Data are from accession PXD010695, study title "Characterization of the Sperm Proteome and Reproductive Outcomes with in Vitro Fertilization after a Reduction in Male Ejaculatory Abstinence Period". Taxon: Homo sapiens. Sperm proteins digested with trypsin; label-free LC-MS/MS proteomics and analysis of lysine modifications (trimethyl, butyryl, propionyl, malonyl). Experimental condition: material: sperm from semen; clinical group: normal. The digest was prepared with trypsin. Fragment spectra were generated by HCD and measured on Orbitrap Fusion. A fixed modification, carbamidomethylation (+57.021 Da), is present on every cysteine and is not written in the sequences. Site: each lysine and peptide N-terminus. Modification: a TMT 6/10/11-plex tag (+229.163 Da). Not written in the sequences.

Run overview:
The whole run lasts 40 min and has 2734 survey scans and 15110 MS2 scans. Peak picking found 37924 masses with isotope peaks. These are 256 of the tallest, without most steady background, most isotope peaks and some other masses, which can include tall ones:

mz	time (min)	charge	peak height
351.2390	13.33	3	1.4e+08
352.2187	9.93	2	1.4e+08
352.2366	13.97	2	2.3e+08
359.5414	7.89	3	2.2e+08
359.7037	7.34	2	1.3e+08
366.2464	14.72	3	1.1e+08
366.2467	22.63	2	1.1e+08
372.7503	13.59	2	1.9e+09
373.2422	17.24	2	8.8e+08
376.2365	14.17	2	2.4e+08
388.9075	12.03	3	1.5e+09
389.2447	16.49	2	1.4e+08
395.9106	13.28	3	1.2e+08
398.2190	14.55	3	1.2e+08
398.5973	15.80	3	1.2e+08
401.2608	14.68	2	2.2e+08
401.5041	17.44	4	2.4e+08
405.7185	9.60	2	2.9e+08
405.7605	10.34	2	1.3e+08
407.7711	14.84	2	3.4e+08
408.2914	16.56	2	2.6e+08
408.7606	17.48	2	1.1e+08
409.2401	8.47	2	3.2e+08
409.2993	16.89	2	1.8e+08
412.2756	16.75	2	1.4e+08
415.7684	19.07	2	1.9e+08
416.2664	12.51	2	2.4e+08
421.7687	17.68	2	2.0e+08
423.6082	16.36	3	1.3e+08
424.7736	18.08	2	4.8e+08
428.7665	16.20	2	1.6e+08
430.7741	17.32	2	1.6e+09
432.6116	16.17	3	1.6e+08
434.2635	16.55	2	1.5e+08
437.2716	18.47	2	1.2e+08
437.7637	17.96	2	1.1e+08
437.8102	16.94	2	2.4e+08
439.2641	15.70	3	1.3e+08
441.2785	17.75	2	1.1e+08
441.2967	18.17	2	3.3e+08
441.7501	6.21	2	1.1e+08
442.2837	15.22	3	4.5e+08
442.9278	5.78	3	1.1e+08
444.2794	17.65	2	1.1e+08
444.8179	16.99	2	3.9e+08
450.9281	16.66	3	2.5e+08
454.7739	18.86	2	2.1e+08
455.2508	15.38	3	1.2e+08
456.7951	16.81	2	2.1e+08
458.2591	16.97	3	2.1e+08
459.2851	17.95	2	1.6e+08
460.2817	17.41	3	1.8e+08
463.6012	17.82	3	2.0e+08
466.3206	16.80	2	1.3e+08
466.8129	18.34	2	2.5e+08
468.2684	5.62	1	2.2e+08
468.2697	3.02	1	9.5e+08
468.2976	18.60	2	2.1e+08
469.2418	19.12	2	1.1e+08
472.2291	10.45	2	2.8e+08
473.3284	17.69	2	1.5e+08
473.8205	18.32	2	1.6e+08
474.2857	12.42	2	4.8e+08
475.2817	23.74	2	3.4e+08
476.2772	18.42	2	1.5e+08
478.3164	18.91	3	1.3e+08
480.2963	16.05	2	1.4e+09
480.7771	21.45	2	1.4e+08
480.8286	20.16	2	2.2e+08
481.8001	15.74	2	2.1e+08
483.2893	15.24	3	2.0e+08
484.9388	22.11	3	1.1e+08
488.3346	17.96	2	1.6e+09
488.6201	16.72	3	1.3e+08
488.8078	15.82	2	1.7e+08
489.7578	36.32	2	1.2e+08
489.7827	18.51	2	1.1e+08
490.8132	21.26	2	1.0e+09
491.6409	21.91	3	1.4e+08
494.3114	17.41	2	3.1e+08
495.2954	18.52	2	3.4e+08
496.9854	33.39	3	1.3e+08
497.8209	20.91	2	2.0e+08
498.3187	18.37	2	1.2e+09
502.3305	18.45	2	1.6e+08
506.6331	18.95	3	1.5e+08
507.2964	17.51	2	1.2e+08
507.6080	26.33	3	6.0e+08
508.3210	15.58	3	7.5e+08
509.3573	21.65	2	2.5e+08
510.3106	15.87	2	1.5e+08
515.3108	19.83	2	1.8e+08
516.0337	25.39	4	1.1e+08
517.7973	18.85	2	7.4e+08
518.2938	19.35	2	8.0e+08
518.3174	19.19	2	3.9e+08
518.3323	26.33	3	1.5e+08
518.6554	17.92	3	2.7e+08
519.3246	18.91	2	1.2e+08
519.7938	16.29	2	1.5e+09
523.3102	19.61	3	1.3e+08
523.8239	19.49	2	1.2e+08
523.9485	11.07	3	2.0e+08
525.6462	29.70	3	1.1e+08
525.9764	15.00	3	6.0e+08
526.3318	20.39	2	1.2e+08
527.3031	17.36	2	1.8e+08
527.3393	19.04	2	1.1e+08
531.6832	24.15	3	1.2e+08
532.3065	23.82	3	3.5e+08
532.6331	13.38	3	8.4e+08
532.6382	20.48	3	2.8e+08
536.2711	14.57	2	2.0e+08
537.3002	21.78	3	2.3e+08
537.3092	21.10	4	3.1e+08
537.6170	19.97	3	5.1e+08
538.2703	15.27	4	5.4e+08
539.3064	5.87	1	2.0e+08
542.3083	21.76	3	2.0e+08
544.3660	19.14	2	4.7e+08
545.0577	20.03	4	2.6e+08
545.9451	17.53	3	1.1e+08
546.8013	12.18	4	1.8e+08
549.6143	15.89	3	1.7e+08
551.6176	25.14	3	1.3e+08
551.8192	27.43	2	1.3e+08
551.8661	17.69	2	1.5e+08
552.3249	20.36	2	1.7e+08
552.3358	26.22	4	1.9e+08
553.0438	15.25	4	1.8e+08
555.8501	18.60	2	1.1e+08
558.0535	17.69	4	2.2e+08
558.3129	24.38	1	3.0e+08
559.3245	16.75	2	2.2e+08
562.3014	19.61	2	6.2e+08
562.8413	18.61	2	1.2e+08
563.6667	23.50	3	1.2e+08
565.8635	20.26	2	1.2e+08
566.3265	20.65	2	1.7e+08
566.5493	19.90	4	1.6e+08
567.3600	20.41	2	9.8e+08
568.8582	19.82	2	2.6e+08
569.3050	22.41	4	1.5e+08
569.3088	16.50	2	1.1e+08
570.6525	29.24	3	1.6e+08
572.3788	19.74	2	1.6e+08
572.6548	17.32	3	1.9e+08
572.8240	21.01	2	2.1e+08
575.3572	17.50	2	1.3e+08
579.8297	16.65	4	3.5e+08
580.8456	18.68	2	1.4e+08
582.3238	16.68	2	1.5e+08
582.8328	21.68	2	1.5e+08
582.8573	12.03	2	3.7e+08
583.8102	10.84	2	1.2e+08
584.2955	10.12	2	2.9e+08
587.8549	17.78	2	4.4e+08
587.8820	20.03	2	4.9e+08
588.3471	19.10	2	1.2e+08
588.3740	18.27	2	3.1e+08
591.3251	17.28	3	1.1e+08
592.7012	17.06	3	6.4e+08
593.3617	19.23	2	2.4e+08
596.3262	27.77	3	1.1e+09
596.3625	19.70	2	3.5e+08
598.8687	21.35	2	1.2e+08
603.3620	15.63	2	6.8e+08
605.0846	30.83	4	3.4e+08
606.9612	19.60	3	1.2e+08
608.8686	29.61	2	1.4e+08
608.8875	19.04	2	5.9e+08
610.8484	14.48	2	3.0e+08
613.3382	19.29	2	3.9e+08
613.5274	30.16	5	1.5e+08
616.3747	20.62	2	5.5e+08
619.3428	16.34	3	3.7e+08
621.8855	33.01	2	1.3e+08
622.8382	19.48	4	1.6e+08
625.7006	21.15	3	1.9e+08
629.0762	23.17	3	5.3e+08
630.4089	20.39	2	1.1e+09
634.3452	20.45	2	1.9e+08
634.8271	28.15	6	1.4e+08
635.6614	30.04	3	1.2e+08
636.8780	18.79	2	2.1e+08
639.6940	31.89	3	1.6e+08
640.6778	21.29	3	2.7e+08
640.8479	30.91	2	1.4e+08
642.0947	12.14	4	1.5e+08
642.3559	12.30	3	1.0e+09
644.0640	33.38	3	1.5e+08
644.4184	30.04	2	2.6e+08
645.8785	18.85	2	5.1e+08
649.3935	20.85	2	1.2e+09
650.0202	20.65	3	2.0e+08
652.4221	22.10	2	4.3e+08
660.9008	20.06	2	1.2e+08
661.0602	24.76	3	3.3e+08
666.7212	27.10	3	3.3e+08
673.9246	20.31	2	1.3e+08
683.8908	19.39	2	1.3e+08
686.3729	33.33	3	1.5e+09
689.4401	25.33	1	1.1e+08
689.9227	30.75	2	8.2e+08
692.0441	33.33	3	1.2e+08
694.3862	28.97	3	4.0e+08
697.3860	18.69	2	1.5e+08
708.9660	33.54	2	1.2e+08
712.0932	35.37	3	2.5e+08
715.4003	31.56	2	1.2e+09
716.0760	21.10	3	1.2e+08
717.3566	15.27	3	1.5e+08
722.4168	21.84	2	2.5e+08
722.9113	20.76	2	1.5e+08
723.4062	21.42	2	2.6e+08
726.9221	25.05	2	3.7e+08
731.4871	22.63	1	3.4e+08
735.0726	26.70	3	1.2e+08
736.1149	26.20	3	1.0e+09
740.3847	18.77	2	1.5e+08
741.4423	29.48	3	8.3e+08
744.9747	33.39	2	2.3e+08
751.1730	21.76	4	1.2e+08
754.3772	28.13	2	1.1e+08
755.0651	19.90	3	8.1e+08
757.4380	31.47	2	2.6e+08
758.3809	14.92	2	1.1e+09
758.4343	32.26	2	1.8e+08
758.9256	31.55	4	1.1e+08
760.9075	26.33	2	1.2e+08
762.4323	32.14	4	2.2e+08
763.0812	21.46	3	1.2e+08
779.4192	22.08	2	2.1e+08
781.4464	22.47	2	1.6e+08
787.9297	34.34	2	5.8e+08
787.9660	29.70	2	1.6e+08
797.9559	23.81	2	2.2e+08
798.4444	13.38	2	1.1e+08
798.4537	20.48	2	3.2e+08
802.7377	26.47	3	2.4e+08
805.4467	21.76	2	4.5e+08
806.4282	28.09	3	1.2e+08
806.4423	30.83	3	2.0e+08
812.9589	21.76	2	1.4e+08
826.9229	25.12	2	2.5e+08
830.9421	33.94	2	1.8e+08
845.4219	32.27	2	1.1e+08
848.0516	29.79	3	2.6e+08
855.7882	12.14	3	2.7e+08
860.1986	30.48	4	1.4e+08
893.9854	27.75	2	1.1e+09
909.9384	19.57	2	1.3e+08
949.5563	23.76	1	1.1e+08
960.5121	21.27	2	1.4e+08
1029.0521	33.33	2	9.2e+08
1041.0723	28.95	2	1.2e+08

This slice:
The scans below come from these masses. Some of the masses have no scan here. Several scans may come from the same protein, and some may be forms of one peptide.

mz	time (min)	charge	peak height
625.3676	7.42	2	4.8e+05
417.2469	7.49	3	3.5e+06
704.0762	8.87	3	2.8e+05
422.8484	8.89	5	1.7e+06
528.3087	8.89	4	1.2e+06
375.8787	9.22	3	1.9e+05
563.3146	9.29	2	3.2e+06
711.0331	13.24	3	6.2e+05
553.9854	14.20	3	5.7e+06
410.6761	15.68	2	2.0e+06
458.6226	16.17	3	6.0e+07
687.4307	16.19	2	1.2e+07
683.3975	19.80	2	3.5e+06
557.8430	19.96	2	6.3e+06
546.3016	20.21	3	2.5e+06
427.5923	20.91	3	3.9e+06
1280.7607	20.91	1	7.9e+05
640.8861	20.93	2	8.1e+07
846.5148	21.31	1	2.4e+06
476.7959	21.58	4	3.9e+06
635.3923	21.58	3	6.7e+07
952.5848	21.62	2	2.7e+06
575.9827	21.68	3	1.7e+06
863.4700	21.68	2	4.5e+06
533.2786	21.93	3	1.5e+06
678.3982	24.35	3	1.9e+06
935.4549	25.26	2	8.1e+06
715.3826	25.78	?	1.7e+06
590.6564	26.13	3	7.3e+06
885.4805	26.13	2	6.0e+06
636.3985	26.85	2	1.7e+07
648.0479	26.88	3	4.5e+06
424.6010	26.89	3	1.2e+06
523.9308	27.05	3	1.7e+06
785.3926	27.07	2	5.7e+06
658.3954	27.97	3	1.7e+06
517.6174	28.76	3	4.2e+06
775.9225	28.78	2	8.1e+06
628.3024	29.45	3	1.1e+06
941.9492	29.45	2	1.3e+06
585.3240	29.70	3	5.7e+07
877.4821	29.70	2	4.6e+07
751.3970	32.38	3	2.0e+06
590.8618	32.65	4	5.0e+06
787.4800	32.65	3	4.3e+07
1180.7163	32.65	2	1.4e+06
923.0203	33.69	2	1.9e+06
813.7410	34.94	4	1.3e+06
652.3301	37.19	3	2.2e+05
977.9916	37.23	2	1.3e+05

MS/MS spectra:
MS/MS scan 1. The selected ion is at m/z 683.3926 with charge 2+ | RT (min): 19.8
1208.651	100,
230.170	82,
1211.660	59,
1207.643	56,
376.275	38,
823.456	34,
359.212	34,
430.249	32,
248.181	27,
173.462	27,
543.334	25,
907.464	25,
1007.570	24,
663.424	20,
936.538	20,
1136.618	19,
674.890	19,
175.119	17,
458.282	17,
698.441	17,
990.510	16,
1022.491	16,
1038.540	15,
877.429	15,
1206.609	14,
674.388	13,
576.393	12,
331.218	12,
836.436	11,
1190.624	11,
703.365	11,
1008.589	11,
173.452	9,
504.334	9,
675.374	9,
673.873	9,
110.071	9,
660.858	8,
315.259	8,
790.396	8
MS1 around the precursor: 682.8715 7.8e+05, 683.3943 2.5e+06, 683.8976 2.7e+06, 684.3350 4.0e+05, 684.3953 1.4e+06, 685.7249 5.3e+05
Best match: EAICSSLK
Certainty: confident
Ions assigned: 230.17 = tag ion, 376.28 = y1, 823.46 = y5, 359.21 = b1, 430.25 = b2, 543.33 = b3, 1007.57 = y7, 663.42 = y4, 936.54 = y6, 674.89 = parent-H2O^2+ 13C, 990.51 = b7, 877.43 = b6, 674.39 = parent-H2O^2+, 576.39 = y3, 331.22 = a1, 703.37 = b4, 675.37 = a4, 790.40 = b5

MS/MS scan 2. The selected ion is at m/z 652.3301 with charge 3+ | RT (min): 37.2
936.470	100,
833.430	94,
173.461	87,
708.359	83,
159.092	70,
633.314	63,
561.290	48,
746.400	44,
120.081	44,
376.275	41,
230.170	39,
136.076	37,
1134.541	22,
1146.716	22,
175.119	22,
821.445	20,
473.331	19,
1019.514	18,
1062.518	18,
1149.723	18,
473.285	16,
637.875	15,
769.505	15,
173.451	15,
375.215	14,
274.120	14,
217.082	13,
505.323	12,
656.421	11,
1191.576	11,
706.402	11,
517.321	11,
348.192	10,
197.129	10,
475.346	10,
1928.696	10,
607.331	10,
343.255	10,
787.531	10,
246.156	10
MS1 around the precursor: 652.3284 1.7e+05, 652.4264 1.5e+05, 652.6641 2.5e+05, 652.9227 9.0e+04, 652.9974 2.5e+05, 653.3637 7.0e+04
Best match: MAEFLDWSLCNLAR
Certainty: confident
Ions assigned: 936.47 = b6, 833.43 = y7, 708.36 = b4, 159.09 = imm(W), 633.31 = y5, 561.29 = b3, 746.40 = y6, 120.08 = imm(F), 230.17 = tag ion, 1134.54 = y9, 175.12 = y1, 821.45 = b5, 1019.51 = y8, 473.29 = y4, 274.12 = internal WS, 1191.58 = b8-H2O, 246.16 = y2

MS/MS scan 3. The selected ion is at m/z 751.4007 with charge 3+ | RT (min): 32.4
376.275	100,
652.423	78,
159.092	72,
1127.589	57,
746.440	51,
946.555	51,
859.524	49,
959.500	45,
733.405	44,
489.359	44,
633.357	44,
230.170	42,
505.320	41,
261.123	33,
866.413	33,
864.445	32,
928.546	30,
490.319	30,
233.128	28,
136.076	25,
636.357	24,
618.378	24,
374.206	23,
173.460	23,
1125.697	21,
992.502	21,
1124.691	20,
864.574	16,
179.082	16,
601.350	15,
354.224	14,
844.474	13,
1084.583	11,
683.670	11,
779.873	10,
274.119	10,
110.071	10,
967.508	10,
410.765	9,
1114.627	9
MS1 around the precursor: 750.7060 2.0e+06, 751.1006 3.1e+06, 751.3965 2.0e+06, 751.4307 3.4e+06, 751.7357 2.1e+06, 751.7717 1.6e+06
Best match: FQQILSWQQMDQNK
Certainty: confident
Ions assigned: 376.28 = y1, 159.09 = imm(W), 746.44 = b4, 946.56 = b6, 859.52 = b5, 733.41 = y4, 633.36 = b3, 230.17 = tag ion, 864.45 = y5, 928.55 = b6-H2O, 490.32 = y2, 618.38 = y3, 992.50 = y6, 601.35 = y3-NH3, 274.12 = internal SW, 1114.63 = b7-H2O

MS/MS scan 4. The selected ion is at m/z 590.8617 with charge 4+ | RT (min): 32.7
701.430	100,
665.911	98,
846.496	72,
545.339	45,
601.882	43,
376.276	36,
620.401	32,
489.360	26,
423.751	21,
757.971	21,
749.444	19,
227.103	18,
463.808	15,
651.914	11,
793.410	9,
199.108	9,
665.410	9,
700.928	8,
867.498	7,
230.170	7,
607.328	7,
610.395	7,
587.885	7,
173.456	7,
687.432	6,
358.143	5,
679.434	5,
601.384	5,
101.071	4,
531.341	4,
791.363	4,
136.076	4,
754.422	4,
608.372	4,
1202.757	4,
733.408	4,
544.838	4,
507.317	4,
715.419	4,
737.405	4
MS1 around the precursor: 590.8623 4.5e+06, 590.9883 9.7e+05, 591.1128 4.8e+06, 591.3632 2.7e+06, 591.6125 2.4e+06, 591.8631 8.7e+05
Best match: LKPEYLQALPEMLK
Certainty: confident
Ions assigned: 701.43 = b8^2+, 665.91 = b7^2+, 846.50 = y5, 545.34 = b5^2+, 601.88 = b6^2+, 376.28 = y1, 620.40 = y3, 489.36 = y2, 423.75 = y5^2+, 757.97 = b9^2+, 749.44 = y4, 227.10 = internal PE, 463.81 = b4^2+, 199.11 = internal PE-CO, 230.17 = tag ion, 358.14 = internal PEM, 101.07 = imm(Q), 136.08 = imm(Y), 1202.76 = b6

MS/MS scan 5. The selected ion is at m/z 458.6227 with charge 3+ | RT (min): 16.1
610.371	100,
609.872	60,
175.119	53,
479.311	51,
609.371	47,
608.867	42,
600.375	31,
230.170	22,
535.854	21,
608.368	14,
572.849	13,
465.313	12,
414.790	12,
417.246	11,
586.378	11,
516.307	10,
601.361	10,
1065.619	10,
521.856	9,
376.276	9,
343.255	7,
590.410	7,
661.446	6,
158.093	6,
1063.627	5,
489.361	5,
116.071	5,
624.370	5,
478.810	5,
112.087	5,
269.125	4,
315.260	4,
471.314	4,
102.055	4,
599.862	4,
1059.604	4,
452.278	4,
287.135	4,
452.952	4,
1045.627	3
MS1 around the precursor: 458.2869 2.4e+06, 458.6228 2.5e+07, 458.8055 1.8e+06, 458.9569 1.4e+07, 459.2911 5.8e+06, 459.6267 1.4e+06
Best match: LQKEIER
Certainty: fairly confident
Could also be: IQKELER [doubtful]
The I/L forms fit the peaks equally well.
Ions assigned, taking the likeliest candidate: 175.12 = y1, 479.31 = b4^2+, 600.38 = b6^2+, 230.17 = tag ion, 535.85 = b5^2+, 414.79 = b3^2+, 417.25 = y3, 516.31 = y6^2+, 343.26 = b1, 158.09 = y1-NH3, 112.09 = imm(R-NH3), 315.26 = a1, 471.31 = b2, 102.06 = imm(E), 452.28 = y5^2+, 287.14 = y2-NH3, 452.95 = parent-NH3^3+

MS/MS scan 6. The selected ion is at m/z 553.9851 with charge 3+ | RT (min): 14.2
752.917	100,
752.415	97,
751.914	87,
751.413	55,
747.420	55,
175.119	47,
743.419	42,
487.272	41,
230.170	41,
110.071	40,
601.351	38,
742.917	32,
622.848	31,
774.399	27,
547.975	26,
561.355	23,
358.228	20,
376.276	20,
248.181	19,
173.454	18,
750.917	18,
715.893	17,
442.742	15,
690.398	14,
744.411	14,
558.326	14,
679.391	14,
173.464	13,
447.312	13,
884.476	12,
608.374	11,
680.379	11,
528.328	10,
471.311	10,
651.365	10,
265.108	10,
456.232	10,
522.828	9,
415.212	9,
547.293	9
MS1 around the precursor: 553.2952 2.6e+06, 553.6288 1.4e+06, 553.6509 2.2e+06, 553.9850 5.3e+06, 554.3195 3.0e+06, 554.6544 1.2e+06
Best match: AAQEKEELQR
Certainty: fairly confident
Ions assigned: 175.12 = y1, 743.42 = b9^2+, 230.17 = tag ion, 622.85 = b7^2+, 558.33 = b6^2+, 679.39 = b8^2+, 680.38 = y9^2+

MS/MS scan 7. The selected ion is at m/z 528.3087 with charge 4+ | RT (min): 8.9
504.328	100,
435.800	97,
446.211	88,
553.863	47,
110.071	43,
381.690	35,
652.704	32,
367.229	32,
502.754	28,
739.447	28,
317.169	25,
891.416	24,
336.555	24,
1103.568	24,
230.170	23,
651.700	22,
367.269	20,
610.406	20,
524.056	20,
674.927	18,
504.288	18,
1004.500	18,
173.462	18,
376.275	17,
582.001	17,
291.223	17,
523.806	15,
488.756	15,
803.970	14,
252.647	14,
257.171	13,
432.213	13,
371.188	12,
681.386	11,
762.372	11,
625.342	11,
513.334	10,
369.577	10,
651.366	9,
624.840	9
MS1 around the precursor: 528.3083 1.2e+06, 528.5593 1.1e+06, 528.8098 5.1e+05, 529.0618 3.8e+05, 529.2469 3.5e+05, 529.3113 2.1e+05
Best match: HHEEEIVHHKK
Certainty: confident
Ions assigned: 504.33 = y4^2+, 435.80 = y3^2+, 446.21 = b5^2+, 553.86 = y5^2+, 110.07 = imm(H), 381.69 = b4^2+, 367.23 = b1, 502.75 = b6^2+, 739.45 = y8^2+, 317.17 = b3^2+, 891.42 = b5, 336.56 = y4^3+, 1103.57 = b7, 230.17 = tag ion, 367.27 = y2^2+, 610.41 = y6^2+, 524.06 = parent-NH3^4+, 674.93 = y7^2+, 504.29 = b2, 1004.50 = b6, 376.28 = y1, 582.00 = y10^3+, 523.81 = parent-H2O^4+, 803.97 = y9^2+, 252.65 = b2^2+, 762.37 = b4, 369.58 = y5^3+

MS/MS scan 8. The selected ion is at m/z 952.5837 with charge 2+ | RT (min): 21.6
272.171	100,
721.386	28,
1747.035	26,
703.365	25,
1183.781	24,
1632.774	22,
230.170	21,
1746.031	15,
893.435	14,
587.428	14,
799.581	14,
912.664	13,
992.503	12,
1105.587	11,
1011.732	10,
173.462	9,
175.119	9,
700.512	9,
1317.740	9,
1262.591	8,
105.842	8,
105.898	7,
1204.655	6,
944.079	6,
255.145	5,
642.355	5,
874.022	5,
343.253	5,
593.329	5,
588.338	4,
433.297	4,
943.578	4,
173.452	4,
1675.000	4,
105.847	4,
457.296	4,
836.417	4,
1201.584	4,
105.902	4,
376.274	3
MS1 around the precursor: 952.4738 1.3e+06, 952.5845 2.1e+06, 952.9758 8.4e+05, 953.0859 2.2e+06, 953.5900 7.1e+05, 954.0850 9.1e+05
Best match: KLVIVGDGACGK
Certainty: confident
Ions assigned: 721.39 = y5, 1183.78 = b7, 230.17 = tag ion, 893.44 = y7, 587.43 = b1, 799.58 = b3, 912.66 = b4, 992.50 = y8, 1105.59 = y9, 1011.73 = b5, 700.51 = b2, 1317.74 = y11, 1204.66 = y10, 944.08 = parent-NH3^2+, 593.33 = y3, 433.30 = y2, 943.58 = parent-H2O^2+, 836.42 = y6, 376.27 = y1

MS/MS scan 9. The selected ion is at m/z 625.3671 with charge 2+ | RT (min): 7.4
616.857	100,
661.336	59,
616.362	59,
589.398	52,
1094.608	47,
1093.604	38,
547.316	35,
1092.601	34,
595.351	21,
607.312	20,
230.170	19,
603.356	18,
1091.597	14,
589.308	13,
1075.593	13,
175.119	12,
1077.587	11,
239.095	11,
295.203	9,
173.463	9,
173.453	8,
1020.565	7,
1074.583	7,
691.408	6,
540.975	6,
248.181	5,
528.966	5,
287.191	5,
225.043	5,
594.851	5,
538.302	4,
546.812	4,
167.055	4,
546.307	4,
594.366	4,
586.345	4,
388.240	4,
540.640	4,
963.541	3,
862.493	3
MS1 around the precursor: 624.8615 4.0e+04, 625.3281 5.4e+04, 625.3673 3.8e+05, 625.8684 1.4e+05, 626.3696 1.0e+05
Best match: GTTGDGKR
Certainty: confident
Ions assigned: 616.86 = parent-NH3^2+, 661.34 = b5, 616.36 = parent-H2O^2+, 589.40 = y3, 230.17 = tag ion, 175.12 = y1, 287.19 = b1, 546.31 = b4, 388.24 = b2, 963.54 = y7, 862.49 = y6

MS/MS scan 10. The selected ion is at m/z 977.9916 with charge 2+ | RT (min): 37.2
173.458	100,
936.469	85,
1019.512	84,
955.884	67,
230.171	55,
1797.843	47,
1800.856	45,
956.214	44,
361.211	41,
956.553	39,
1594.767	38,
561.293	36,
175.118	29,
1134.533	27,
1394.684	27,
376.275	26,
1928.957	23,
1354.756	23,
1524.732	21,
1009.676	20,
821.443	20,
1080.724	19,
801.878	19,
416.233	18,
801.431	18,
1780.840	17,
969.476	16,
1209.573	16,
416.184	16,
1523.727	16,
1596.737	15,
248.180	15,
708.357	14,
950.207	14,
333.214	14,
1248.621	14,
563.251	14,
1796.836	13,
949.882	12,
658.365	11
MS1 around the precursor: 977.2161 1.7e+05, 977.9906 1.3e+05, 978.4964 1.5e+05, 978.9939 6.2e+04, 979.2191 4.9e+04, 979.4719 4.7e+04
Same neutral mass as scan 2, at another charge and at about the same time. Recurring here: that scan's b3, b4, b5, b6, y1, y8 and y9.
Best match: MAEFLDWSLCNLAR
Certainty: confident
Ions assigned: 936.47 = b6, 1019.51 = y8, 230.17 = tag ion, 361.21 = b1, 1594.77 = y13, 561.29 = b3, 175.12 = y1, 1134.53 = y9, 1394.68 = y11, 1524.73 = y12 13C, 821.44 = b5, 969.48 = parent-NH3^2+, 1209.57 = b8, 1523.73 = y12, 1596.74 = b11, 708.36 = b4, 333.21 = a1

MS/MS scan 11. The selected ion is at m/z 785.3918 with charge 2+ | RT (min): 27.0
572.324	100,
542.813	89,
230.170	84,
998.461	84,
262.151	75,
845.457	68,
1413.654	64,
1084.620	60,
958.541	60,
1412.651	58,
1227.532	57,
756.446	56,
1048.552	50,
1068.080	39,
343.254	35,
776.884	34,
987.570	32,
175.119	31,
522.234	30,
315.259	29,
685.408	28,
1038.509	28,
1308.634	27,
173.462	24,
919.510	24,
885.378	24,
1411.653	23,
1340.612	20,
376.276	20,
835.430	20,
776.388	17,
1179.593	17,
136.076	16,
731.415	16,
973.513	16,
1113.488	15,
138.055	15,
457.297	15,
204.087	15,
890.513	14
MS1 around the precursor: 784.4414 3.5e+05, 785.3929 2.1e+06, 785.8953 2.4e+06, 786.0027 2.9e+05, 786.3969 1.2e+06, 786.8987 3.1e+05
Best match: INDIAYEMESR
Certainty: confident
Ions assigned: 572.32 = b3, 230.17 = tag ion, 998.46 = y8, 262.15 = y2, 1227.53 = y10, 756.45 = b5, 1048.55 = b7, 343.25 = b1, 776.88 = parent-NH3^2+, 175.12 = y1, 522.23 = y4, 315.26 = a1, 685.41 = b4, 1308.63 = b9, 919.51 = b6, 885.38 = y7, 776.39 = parent-H2O^2+, 1179.59 = b8, 136.08 = imm(Y), 1113.49 = y9, 457.30 = b2

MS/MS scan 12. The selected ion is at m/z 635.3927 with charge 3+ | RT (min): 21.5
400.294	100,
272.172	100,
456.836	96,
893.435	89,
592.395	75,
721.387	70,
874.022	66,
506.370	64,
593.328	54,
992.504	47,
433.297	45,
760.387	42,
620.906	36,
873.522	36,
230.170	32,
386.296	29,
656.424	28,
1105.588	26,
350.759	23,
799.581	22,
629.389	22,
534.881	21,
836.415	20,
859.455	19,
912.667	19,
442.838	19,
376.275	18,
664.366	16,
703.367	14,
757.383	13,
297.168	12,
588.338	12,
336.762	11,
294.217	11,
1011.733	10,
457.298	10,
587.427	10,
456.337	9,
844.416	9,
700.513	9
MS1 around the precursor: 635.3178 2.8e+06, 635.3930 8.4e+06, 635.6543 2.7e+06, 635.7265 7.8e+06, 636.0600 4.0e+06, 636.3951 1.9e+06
The same neutral mass as scan 8, in a different charge state and at about the same time. The peaks in common include scan 8's y1, y2, y3, y5, y6, y7, y8 and y9.
Best match: KLVIVGDGACGK
Certainty: confident
Ions assigned: 400.29 = b3^2+, 456.84 = b4^2+, 893.44 = y7, 592.40 = b7^2+, 721.39 = y5, 506.37 = b5^2+, 593.33 = y3, 992.50 = y8, 433.30 = y2, 620.91 = b8^2+, 230.17 = tag ion, 656.42 = b9^2+, 1105.59 = y9, 350.76 = b2^2+, 799.58 = b3, 629.39 = parent-H2O^3+, 534.88 = b6^2+, 836.42 = y6, 912.67 = b4, 376.28 = y1, 664.37 = y4, 297.17 = y3^2+, 294.22 = b1^2+, 1011.73 = b5, 587.43 = b1, 700.51 = b2

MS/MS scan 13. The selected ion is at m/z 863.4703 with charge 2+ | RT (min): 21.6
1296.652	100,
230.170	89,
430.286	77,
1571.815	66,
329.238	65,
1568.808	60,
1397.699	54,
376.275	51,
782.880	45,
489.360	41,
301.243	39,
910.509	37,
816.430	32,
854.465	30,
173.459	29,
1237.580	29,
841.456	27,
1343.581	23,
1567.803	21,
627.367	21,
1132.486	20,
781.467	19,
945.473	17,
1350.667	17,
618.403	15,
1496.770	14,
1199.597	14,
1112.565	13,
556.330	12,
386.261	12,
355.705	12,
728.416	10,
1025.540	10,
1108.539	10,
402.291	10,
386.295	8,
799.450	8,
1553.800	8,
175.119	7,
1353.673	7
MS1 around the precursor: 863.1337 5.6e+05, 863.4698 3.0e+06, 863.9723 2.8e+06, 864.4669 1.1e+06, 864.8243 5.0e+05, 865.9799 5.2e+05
Best match: VTPSSDEYELK
Certainty: confident
Ions assigned: 1296.65 = y9, 230.17 = tag ion, 430.29 = b2, 329.24 = b1, 1397.70 = y10, 376.28 = y1, 489.36 = y2, 301.24 = a1, 910.51 = y5, 816.43 = b6, 854.47 = parent-H2O^2+, 1237.58 = b9, 781.47 = y4, 945.47 = b7, 1350.67 = b10, 618.40 = y3, 1199.60 = y8, 1112.57 = y7, 1025.54 = y6, 1108.54 = b8, 402.29 = a2

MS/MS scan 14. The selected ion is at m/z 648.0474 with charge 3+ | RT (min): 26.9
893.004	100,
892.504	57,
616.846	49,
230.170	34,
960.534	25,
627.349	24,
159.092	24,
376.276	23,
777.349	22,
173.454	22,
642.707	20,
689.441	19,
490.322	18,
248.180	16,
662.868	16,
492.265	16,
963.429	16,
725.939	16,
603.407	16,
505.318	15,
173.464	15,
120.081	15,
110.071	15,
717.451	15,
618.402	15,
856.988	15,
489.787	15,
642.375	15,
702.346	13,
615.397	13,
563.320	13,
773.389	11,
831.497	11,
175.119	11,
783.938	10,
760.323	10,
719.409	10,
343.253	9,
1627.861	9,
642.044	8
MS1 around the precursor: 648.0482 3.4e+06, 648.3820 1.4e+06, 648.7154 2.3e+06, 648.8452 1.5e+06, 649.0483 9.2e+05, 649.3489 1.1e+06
Best match: FDKEFQALEK
Certainty: confident
Ions assigned: 230.17 = tag ion, 627.35 = b6^2+, 376.28 = y1, 642.71 = parent-NH3^3+ 13C, 689.44 = y4, 662.87 = b7^2+, 492.27 = b2, 725.94 = y8^2+, 505.32 = y2, 120.08 = imm(F), 618.40 = y3, 489.79 = b4^2+, 642.38 = parent-NH3^3+, 563.32 = b5^2+, 783.94 = b9^2+, 719.41 = b8^2+, 642.04 = parent-H2O^3+

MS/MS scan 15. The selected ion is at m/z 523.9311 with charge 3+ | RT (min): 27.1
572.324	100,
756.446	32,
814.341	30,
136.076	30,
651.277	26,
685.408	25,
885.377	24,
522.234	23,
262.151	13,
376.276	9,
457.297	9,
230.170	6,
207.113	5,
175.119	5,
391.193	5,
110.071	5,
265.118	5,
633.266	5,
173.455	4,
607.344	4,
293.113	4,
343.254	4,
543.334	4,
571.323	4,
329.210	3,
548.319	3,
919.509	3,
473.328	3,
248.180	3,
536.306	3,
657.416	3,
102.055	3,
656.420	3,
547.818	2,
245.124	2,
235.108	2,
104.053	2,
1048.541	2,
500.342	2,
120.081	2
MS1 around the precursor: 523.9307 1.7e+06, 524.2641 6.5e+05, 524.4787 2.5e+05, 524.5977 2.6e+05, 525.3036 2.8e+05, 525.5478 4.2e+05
The same neutral mass as scan 11, at another charge and at about the same time. Recurring here: scan 11's b3, b4, b5, b6, y1, y2, y4 and y7.
Best match: INDIAYEMESR
Certainty: confident
Ions assigned: 572.32 = b3, 756.45 = b5, 814.34 = y6, 136.08 = imm(Y), 651.28 = y5, 685.41 = b4, 885.38 = y7, 522.23 = y4, 262.15 = y2, 457.30 = b2, 230.17 = tag ion, 207.11 = internal AY-CO, 175.12 = y1, 391.19 = y3, 265.12 = internal YE-CO, 633.27 = y5-H2O, 293.11 = internal YE, 343.25 = b1, 919.51 = b6, 657.42 = a4, 102.06 = imm(E), 245.12 = y2-NH3, 235.11 = internal AY, 104.05 = imm(M)

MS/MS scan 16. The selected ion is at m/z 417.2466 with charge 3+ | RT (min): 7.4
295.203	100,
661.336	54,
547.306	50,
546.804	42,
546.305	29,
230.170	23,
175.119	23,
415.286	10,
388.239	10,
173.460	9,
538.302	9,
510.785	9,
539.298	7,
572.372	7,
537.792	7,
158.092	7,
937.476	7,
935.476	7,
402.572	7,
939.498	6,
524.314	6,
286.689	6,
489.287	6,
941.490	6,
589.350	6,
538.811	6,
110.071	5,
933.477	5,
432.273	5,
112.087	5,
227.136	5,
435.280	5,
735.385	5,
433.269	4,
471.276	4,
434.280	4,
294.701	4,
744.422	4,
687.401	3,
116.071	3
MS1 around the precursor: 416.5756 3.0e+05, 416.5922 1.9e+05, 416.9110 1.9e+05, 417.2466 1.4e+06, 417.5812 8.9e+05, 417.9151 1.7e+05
The same neutral mass as scan 9, in a different charge state and at about the same time. The peaks in common include that scan's b2, b4, b5 and y1.
Best match: GTTGDGKR
Certainty: confident
Ions assigned: 295.20 = y3^2+, 661.34 = b5, 546.31 = b4, 230.17 = tag ion, 175.12 = y1, 415.29 = internal GK, 388.24 = b2, 572.37 = y3-NH3, 158.09 = y1-NH3, 286.69 = y3-NH3^2+, 489.29 = b3, 112.09 = imm(R-NH3), 471.28 = b3-H2O, 744.42 = y5-NH3, 687.40 = y4-NH3

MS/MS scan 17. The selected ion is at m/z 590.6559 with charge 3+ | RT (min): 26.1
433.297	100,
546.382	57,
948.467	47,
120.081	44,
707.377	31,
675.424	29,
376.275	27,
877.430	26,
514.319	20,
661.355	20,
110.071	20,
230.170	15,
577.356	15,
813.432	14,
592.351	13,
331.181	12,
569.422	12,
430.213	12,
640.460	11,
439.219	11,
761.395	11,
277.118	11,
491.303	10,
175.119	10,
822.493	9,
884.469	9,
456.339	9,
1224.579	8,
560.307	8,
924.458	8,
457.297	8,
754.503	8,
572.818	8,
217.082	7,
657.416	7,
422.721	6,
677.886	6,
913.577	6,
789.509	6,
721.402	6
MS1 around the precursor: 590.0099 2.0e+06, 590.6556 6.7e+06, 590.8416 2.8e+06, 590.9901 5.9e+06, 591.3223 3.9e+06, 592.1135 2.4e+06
Best match: NLGM[Oxidation]TDAFELGK
Certainty: confident
Ions assigned: 433.30 = y2, 546.38 = y3, 948.47 = b7, 120.08 = imm(F), 675.42 = y4, 376.28 = y1, 877.43 = b6, 514.32 = b3, 661.36 = b4, 230.17 = tag ion, 813.43 = b6-CH4SO, 277.12 = internal FE, 822.49 = y5, 884.47 = b7-CH4SO, 1224.58 = b9, 457.30 = b2, 217.08 = internal TD, 657.42 = y4-H2O
Likely also present: QAMFHYFQVPDR [z=3] - 175.12 = y1, 560.31 = b3, 707.38 = b4, 761.40 = y6, 924.46 = y7

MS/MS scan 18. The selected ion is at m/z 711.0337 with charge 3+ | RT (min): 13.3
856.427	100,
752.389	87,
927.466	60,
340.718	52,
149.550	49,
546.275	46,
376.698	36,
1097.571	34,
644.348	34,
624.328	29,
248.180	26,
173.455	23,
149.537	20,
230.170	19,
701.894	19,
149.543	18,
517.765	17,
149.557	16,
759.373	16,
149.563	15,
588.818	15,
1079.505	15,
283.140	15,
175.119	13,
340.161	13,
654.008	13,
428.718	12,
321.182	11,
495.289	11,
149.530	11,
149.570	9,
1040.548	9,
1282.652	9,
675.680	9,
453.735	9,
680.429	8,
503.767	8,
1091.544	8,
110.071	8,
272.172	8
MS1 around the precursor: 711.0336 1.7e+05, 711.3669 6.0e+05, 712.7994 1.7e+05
Best match: QHEQPGQGIAPDAVNGQR
Certainty: confident
Ions assigned: 856.43 = y8, 752.39 = b4, 927.47 = y9, 546.28 = b8^2+, 376.70 = b4^2+, 1097.57 = y11, 644.35 = y6, 624.33 = b3, 230.17 = tag ion, 517.77 = b7^2+, 759.37 = y7, 283.14 = internal QPG, 175.12 = y1, 340.16 = internal PGQG, 428.72 = y8^2+, 495.29 = b2, 1040.55 = y10, 1282.65 = y13, 453.74 = b6^2+, 1091.54 = b8, 110.07 = imm(H)

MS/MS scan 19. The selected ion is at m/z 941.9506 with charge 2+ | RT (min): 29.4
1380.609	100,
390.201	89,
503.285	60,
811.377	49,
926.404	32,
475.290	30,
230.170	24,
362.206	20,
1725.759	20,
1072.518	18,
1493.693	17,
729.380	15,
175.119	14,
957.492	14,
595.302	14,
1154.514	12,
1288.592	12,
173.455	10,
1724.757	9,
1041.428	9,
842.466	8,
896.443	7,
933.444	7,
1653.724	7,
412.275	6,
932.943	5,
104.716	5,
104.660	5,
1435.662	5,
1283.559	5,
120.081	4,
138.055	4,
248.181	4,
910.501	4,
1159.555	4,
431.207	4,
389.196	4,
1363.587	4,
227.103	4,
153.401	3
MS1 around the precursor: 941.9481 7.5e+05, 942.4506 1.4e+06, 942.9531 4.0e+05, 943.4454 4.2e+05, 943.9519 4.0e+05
Best match: CIPEIDDSEFCIR
Certainty: confident
Ions assigned: 1380.61 = y11, 390.20 = b1, 503.29 = b2, 811.38 = y6, 926.40 = y7, 475.29 = a2, 230.17 = tag ion, 362.21 = a1, 1072.52 = b7, 1493.69 = y12, 729.38 = b4, 175.12 = y1, 957.49 = b6, 595.30 = y4, 1154.51 = y9, 1288.59 = b9, 1041.43 = y8, 842.47 = b5, 933.44 = parent-H2O^2+ 13C, 932.94 = parent-H2O^2+, 1435.66 = b10, 1283.56 = y10, 120.08 = imm(F), 1159.56 = b8, 431.21 = y3-NH3, 1363.59 = y11-NH3, 227.10 = internal PE

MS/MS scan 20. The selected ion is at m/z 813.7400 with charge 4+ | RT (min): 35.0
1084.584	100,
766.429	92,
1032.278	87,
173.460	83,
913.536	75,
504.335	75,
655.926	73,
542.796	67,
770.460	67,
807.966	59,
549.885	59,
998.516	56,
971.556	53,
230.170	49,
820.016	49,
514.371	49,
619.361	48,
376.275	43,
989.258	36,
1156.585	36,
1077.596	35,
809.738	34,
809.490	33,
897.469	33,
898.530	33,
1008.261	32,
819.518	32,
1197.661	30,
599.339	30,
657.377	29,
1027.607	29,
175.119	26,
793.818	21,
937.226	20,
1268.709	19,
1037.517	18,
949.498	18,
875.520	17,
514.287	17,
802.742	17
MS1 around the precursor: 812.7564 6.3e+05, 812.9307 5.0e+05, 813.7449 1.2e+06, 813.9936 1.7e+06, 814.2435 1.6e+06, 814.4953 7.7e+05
Best match: TLAIIKPDIVDKEEEIQDIILR
Certainty: fairly confident
Ions assigned: 913.54 = b18^3+, 655.93 = b8^2+, 807.97 = y11^2+, 549.89 = b6^2+, 971.56 = y14^2+, 230.17 = tag ion, 820.02 = b11^2+ 13C, 514.37 = y4, 1077.60 = y16^2+, 809.74 = parent-NH3^4+ 13C, 809.49 = parent-NH3^4+, 819.52 = b11^2+, 175.12 = y1, 875.52 = y18^3+

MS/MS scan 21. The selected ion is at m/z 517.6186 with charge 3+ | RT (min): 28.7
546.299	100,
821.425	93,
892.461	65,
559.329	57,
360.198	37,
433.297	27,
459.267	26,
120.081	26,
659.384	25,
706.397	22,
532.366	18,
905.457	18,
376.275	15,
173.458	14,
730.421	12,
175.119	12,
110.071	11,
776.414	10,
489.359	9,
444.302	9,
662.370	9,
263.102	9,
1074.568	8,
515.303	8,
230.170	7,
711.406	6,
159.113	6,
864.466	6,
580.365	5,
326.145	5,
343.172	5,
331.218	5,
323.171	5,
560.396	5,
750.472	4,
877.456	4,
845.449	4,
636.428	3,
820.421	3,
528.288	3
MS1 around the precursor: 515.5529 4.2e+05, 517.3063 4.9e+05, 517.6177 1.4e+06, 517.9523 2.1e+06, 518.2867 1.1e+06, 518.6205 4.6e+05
Best match: TLDFDALSVGQR
Certainty: confident
Ions assigned: 546.30 = y5, 821.43 = b5, 892.46 = b6, 559.33 = b3, 360.20 = y3, 459.27 = y4, 120.08 = imm(F), 659.38 = y6, 706.40 = b4, 730.42 = y7, 175.12 = y1, 444.30 = b2, 263.10 = internal DF, 1074.57 = b8-H2O, 230.17 = tag ion, 864.47 = a6, 343.17 = y3-NH3, 331.22 = b1, 845.45 = y8, 528.29 = y5-H2O

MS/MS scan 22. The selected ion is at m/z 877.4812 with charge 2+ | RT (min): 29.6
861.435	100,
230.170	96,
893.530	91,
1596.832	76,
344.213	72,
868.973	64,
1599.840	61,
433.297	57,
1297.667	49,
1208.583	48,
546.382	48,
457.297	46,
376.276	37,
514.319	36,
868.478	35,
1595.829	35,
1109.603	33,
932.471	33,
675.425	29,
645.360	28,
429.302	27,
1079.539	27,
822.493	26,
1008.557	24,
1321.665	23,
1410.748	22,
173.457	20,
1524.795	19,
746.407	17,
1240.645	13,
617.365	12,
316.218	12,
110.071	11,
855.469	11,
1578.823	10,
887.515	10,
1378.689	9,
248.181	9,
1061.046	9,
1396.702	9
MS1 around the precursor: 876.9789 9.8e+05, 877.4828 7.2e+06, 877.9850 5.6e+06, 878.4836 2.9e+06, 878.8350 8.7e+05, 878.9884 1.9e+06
Against scan 17, this peptide measures about 16.00 Da lighter. The peaks in common include scan 17's b2, b3, y1, y2, y3, y4 and y5. Shifted by that mass: that scan's b4 to 645.36, b6 to 861.44, b7 to 932.47, b9 to 1208.58.
Best match: NLGMTDAFELGK
Certainty: confident
Ions assigned: 861.44 = b6, 230.17 = tag ion, 893.53 = y6, 344.21 = b1, 868.97 = parent-NH3^2+, 433.30 = y2, 1297.67 = y10, 1208.58 = b9, 546.38 = y3, 457.30 = b2, 376.28 = y1, 514.32 = b3, 868.48 = parent-H2O^2+, 1109.60 = y8, 932.47 = b7, 675.43 = y4, 645.36 = b4, 429.30 = a2, 1079.54 = b8, 822.49 = y5, 1008.56 = y7, 1321.67 = b10, 1410.75 = y11, 746.41 = b5, 1240.65 = y9, 617.37 = a4, 316.22 = a1, 1378.69 = b11

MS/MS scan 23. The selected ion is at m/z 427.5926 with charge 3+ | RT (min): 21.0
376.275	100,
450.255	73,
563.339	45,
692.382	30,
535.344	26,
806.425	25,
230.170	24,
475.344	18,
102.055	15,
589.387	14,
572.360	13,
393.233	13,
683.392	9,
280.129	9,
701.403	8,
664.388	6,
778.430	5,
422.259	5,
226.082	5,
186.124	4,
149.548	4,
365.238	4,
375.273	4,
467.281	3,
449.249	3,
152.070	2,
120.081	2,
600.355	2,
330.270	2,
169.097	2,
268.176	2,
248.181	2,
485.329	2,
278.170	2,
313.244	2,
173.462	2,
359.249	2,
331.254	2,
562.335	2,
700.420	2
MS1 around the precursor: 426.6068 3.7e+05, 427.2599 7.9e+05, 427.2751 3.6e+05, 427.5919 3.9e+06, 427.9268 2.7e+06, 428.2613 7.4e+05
Best match: YGIENVK
Certainty: confident
Ions assigned: 376.28 = y1, 450.26 = b2, 563.34 = b3, 692.38 = b4, 535.34 = a3, 806.43 = b5, 230.17 = tag ion, 475.34 = y2, 102.06 = imm(E), 589.39 = y3, 572.36 = y3-NH3, 393.23 = b1, 701.40 = y4-NH3, 664.39 = a4, 778.43 = a5, 422.26 = a2, 365.24 = a1, 359.25 = y1-NH3, 700.42 = y4-H2O

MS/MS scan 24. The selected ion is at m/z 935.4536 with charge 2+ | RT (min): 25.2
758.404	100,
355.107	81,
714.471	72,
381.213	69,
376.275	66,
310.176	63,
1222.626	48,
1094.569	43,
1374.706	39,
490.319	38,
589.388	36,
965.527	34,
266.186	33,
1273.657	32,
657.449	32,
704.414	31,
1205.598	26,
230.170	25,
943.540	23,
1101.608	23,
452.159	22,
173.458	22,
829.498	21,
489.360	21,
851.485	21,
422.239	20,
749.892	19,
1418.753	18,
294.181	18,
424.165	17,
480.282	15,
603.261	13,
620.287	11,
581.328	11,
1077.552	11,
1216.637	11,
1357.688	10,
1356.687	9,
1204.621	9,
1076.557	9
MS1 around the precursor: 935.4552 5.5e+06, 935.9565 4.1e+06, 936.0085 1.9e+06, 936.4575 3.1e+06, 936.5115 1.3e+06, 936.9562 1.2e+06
Best match: none found

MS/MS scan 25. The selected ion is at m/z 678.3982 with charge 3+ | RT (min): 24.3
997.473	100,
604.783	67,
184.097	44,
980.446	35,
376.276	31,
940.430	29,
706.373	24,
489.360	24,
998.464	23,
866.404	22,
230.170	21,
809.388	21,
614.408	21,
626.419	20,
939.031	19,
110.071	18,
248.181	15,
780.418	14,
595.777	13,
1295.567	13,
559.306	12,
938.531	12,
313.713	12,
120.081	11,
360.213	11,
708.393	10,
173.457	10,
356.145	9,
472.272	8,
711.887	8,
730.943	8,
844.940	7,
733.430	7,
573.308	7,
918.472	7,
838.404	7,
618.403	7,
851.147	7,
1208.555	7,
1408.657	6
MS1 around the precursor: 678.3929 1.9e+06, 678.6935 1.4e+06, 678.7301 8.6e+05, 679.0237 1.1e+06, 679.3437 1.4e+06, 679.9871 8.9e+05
Best match: EVDKALADDLEK
Certainty: leaning
Could also be: HNMKAFLDELK [doubtful]
The evidence is split between these peptides.
Ions assigned, taking the likeliest candidate: 376.28 = y1, 230.17 = tag ion, 708.39 = b9^2+, 730.94 = y9^2+, 733.43 = y4, 573.31 = b3, 618.40 = y3
Likely also present: TYGEEMPEEIHLK [z=3] - 489.36 = y2, 626.42 = y3, 809.39 = b5, 940.43 = b6, 1295.57 = b9, 1408.66 = b10

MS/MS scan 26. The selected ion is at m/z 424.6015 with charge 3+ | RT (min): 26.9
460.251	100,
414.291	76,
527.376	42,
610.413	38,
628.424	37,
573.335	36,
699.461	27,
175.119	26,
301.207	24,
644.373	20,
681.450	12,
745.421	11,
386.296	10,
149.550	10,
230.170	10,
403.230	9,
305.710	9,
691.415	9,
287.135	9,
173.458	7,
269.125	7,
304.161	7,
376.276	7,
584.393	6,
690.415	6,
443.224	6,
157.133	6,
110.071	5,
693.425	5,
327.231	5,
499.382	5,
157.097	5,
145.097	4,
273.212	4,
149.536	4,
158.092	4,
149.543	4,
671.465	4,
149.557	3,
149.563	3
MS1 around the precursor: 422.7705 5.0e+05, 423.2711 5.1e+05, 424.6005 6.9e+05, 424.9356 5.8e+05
Best match: AIITALGVER
Certainty: confident
Ions assigned: 460.25 = y4, 414.29 = b2, 527.38 = b3, 610.41 = b4-H2O, 628.42 = b4, 573.34 = y5, 699.46 = b5, 175.12 = y1, 301.21 = b1, 644.37 = y6, 681.45 = b5-H2O, 745.42 = y7, 386.30 = a2, 230.17 = tag ion, 403.23 = y3, 287.14 = y2-NH3, 304.16 = y2, 443.22 = y4-NH3, 499.38 = a3, 157.10 = internal GV, 273.21 = a1, 158.09 = y1-NH3, 671.47 = a5

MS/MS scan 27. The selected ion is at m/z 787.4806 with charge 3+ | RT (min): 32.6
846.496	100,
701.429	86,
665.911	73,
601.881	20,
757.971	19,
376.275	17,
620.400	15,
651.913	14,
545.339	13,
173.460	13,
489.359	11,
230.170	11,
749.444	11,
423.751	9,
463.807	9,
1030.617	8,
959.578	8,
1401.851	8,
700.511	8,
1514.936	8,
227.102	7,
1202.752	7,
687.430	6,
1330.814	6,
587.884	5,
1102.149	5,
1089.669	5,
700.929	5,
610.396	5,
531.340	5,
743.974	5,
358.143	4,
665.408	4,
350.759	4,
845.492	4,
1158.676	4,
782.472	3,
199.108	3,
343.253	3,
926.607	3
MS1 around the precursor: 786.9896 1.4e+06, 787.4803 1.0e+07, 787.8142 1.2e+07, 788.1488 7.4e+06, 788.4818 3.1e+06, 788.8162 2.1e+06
The same neutral mass as scan 4, at another charge and at about the same time. Shared peaks include scan 4's b8^2+, b9^2+, y1, y2, y3, y4, y5 and y5^2+.
Best match: LKPEYLQALPEMLK
Certainty: confident
Ions assigned: 846.50 = y5, 701.43 = b8^2+, 665.91 = b7^2+, 601.88 = b6^2+, 757.97 = b9^2+, 376.28 = y1, 620.40 = y3, 545.34 = b5^2+, 489.36 = y2, 230.17 = tag ion, 749.44 = y4, 423.75 = y5^2+, 463.81 = b4^2+, 1030.62 = y7, 959.58 = y6, 1401.85 = b8, 700.51 = b2, 1514.94 = b9, 227.10 = internal PE, 1202.75 = b6, 1330.81 = b7, 1089.67 = b5, 358.14 = internal PEM, 350.76 = b2^2+, 1158.68 = y8, 199.11 = internal PE-CO, 343.25 = b1, 926.61 = b4

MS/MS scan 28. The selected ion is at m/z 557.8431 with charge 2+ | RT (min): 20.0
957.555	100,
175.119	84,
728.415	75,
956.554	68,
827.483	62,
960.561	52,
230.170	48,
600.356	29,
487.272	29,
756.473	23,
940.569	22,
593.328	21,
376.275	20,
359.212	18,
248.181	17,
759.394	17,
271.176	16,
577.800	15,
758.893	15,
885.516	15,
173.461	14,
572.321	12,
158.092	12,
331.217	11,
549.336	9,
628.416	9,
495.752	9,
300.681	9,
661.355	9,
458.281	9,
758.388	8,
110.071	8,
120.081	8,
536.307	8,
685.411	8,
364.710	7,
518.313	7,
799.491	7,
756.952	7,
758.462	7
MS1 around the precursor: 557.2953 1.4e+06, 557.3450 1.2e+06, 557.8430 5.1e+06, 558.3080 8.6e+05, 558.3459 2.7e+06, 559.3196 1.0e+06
Best match: EQLQVLR
Certainty: confident
Ions assigned: 175.12 = y1, 728.42 = b4, 827.48 = b5, 230.17 = tag ion, 600.36 = b3, 487.27 = b2, 756.47 = y6, 940.57 = b6, 359.21 = b1, 271.18 = y2-NH3, 158.09 = y1-NH3, 331.22 = a1, 628.42 = y5, 799.49 = a5

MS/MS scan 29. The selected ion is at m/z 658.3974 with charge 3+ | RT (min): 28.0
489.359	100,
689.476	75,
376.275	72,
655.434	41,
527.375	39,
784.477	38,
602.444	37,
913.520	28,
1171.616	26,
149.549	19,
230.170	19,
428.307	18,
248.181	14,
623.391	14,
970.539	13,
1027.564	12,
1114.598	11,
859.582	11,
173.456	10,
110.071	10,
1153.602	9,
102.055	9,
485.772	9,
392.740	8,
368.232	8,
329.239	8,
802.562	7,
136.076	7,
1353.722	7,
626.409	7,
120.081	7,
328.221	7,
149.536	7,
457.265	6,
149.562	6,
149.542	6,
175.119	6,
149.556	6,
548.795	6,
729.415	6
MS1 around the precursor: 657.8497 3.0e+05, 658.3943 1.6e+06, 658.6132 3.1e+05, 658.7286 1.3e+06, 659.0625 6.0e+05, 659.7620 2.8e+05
Best match: VVVQEEGGSGLSLIK
Certainty: confident
Ions assigned: 489.36 = y2, 689.48 = y4, 376.28 = y1, 655.43 = b4, 527.38 = b3, 784.48 = b5, 602.44 = y3, 913.52 = b6, 1171.62 = b10, 230.17 = tag ion, 428.31 = b2, 970.54 = b7, 1027.56 = b8, 1114.60 = b9, 859.58 = y6, 1153.60 = b10-H2O, 102.06 = imm(E), 329.24 = b1, 802.56 = y5, 1353.72 = b12-H2O

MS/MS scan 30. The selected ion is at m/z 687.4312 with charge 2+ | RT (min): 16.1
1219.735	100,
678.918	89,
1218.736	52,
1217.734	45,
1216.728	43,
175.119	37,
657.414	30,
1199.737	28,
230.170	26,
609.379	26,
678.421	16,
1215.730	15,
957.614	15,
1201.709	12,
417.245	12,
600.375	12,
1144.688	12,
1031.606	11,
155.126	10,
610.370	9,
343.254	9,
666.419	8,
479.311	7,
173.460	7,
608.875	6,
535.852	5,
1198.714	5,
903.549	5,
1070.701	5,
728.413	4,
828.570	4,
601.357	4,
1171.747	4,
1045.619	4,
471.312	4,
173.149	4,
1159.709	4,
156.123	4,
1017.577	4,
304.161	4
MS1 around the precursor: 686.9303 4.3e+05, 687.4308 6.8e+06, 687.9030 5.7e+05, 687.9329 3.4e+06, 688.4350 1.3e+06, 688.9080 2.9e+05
Same neutral mass as scan 5, in a different charge state and at about the same time. The peaks in common include that scan's b1, b2, b4^2+, b5^2+, b6^2+, y1 and y3.
Best match: LQKEIER
Certainty: fairly confident
Could also be: IQKELER [doubtful]
The I/L forms fit the peaks equally well.
Ions assigned, taking the likeliest candidate: 678.92 = parent-NH3^2+, 175.12 = y1, 1199.74 = b6, 230.17 = tag ion, 678.42 = parent-H2O^2+, 957.61 = b4, 417.25 = y3, 600.38 = b6^2+, 1031.61 = y6, 343.25 = b1, 479.31 = b4^2+, 535.85 = b5^2+, 903.55 = y5, 1070.70 = b5, 828.57 = b3, 1171.75 = a6, 471.31 = b2, 304.16 = y2

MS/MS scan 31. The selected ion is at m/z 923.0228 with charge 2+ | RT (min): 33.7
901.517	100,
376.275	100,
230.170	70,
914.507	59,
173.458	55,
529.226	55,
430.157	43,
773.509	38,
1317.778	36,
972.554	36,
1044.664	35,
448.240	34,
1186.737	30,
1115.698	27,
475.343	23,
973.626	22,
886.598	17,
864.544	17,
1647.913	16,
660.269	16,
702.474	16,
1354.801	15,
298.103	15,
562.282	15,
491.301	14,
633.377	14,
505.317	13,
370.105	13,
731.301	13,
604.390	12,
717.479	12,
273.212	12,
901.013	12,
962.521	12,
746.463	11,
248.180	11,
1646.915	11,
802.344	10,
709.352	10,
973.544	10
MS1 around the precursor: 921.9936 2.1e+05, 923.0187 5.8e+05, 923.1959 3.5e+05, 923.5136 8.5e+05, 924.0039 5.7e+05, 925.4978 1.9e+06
Best match: unidentified

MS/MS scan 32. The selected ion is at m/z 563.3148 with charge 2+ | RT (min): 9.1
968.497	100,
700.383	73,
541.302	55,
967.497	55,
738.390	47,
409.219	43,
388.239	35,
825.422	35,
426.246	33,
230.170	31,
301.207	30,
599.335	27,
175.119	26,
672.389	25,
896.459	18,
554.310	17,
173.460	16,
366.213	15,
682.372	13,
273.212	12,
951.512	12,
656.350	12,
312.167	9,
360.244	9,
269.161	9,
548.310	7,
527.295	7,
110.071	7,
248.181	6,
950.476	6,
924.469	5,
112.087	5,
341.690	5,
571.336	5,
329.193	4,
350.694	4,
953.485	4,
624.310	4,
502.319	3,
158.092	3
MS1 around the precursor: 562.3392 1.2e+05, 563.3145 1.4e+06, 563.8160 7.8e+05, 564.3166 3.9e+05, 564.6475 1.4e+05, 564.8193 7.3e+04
Best match: ASPNTPPGR
Certainty: confident
Ions assigned: 700.38 = b5, 738.39 = y7, 409.22 = y4-NH3, 388.24 = b2, 825.42 = y8, 426.25 = y4, 230.17 = tag ion, 301.21 = b1, 599.34 = b4, 175.12 = y1, 672.39 = a5, 554.31 = parent-H2O^2+, 682.37 = b5-H2O, 273.21 = a1, 951.51 = b8, 312.17 = y3-NH3, 360.24 = a2, 527.30 = y5, 112.09 = imm(R-NH3), 571.34 = a4, 329.19 = y3, 624.31 = y6-NH3, 158.09 = y1-NH3

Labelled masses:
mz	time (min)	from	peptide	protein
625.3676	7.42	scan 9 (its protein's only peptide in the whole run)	GTTGDGKR	DNAI4 (rests on one peptide)
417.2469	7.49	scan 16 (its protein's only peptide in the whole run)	GTTGDGKR	DNAI4 (rests on one peptide)
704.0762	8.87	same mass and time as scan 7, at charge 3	HHEEEIVHHKK	ATP5IF1
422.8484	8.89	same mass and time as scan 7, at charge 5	HHEEEIVHHKK	ATP5IF1
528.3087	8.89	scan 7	HHEEEIVHHKK	ATP5IF1
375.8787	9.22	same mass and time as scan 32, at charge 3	ASPNTPPGR	GCN1
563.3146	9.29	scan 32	ASPNTPPGR	GCN1
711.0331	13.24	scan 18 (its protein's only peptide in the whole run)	QHEQPGQGIAPDAVNGQR	LRBA (rests on one peptide)
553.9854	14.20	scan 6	AAQEKEELQR	CCDC39
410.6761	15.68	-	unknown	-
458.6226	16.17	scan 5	LQKEIER	ATP5IF1 (or a close relative)
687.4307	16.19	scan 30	LQKEIER	ATP5IF1 (or a close relative)
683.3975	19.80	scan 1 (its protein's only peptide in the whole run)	EAICSSLK	VPS18 (rests on one peptide)
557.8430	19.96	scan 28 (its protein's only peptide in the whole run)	EQLQVLR	ELMO3 (rests on one peptide)
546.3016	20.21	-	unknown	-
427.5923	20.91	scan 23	YGIENVK	GSR
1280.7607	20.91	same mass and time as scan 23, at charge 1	YGIENVK	GSR
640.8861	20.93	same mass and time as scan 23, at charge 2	YGIENVK	GSR
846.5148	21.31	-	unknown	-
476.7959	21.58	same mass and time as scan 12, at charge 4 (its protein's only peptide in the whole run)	KLVIVGDGACGK	RHOA (or a close relative) (rests on one peptide)
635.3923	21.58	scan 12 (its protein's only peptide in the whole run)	KLVIVGDGACGK	RHOA (or a close relative) (rests on one peptide)
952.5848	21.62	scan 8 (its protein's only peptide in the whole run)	KLVIVGDGACGK	RHOA (or a close relative) (rests on one peptide)
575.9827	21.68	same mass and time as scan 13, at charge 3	VTPSSDEYELK	CCDC39
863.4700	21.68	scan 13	VTPSSDEYELK	CCDC39
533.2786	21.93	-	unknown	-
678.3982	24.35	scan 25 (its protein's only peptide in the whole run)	EVDKALADDLEK (uncertain)	SAAL1, if the peptide is right (rests on one peptide)
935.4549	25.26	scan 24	unknown	-
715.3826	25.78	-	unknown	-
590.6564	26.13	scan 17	NLGM[Oxidation]TDAFELGK	SERPINB6
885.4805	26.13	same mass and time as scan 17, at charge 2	NLGM[Oxidation]TDAFELGK	SERPINB6
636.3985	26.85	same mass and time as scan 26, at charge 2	AIITALGVER	GCN1
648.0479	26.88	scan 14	FDKEFQALEK	NAP1L5
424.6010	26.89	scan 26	AIITALGVER	GCN1
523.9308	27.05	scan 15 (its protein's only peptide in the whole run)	INDIAYEMESR	CFAP91 (rests on one peptide)
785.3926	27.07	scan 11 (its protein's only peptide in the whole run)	INDIAYEMESR	CFAP91 (rests on one peptide)
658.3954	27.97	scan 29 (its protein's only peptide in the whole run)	VVVQEEGGSGLSLIK	STKLD1 (rests on one peptide)
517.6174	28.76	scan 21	TLDFDALSVGQR	DPYSL3
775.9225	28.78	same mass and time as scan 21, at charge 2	TLDFDALSVGQR	DPYSL3
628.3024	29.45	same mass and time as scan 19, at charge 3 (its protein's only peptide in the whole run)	CIPEIDDSEFCIR	PSMG2 (rests on one peptide)
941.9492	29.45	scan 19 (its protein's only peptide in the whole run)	CIPEIDDSEFCIR	PSMG2 (rests on one peptide)
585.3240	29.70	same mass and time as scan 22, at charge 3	NLGMTDAFELGK	SERPINB6
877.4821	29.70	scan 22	NLGMTDAFELGK	SERPINB6
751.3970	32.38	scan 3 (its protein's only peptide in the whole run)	FQQILSWQQMDQNK	LRSAM1 (rests on one peptide)
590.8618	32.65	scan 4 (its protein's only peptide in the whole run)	LKPEYLQALPEMLK	GSTM2 (rests on one peptide)
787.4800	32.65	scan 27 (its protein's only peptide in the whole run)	LKPEYLQALPEMLK	GSTM2 (rests on one peptide)
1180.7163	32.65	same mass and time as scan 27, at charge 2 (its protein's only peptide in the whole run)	LKPEYLQALPEMLK	GSTM2 (rests on one peptide)
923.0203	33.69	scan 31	unknown	-
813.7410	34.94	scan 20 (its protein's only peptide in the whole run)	TLAIIKPDIVDKEEEIQDIILR	NME5 (rests on one peptide)
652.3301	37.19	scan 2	MAEFLDWSLCNLAR	TBCD
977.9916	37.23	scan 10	MAEFLDWSLCNLAR	TBCD

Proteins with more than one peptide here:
- Scans 5, 7 and 30: 2 peptides of ATPase inhibitor, mitochondrial (ATP5IF1, Q9UII2). These scans cover residues 73-83 and 88-94 of its 106 residues. 1 of the peptides could also come from a close relative.
- Scans 6 and 13: 2 peptides of Coiled-coil domain-containing protein 39 (CCDC39, Q9UFE4). These scans cover residues 667-676 and 716-726 of its 941 residues.
- Scans 26 and 32: 2 peptides of Stalled ribosome sensor GCN1 (GCN1, Q92616). These scans cover residues 1018-1026 and 1872-1881 of its 2671 residues.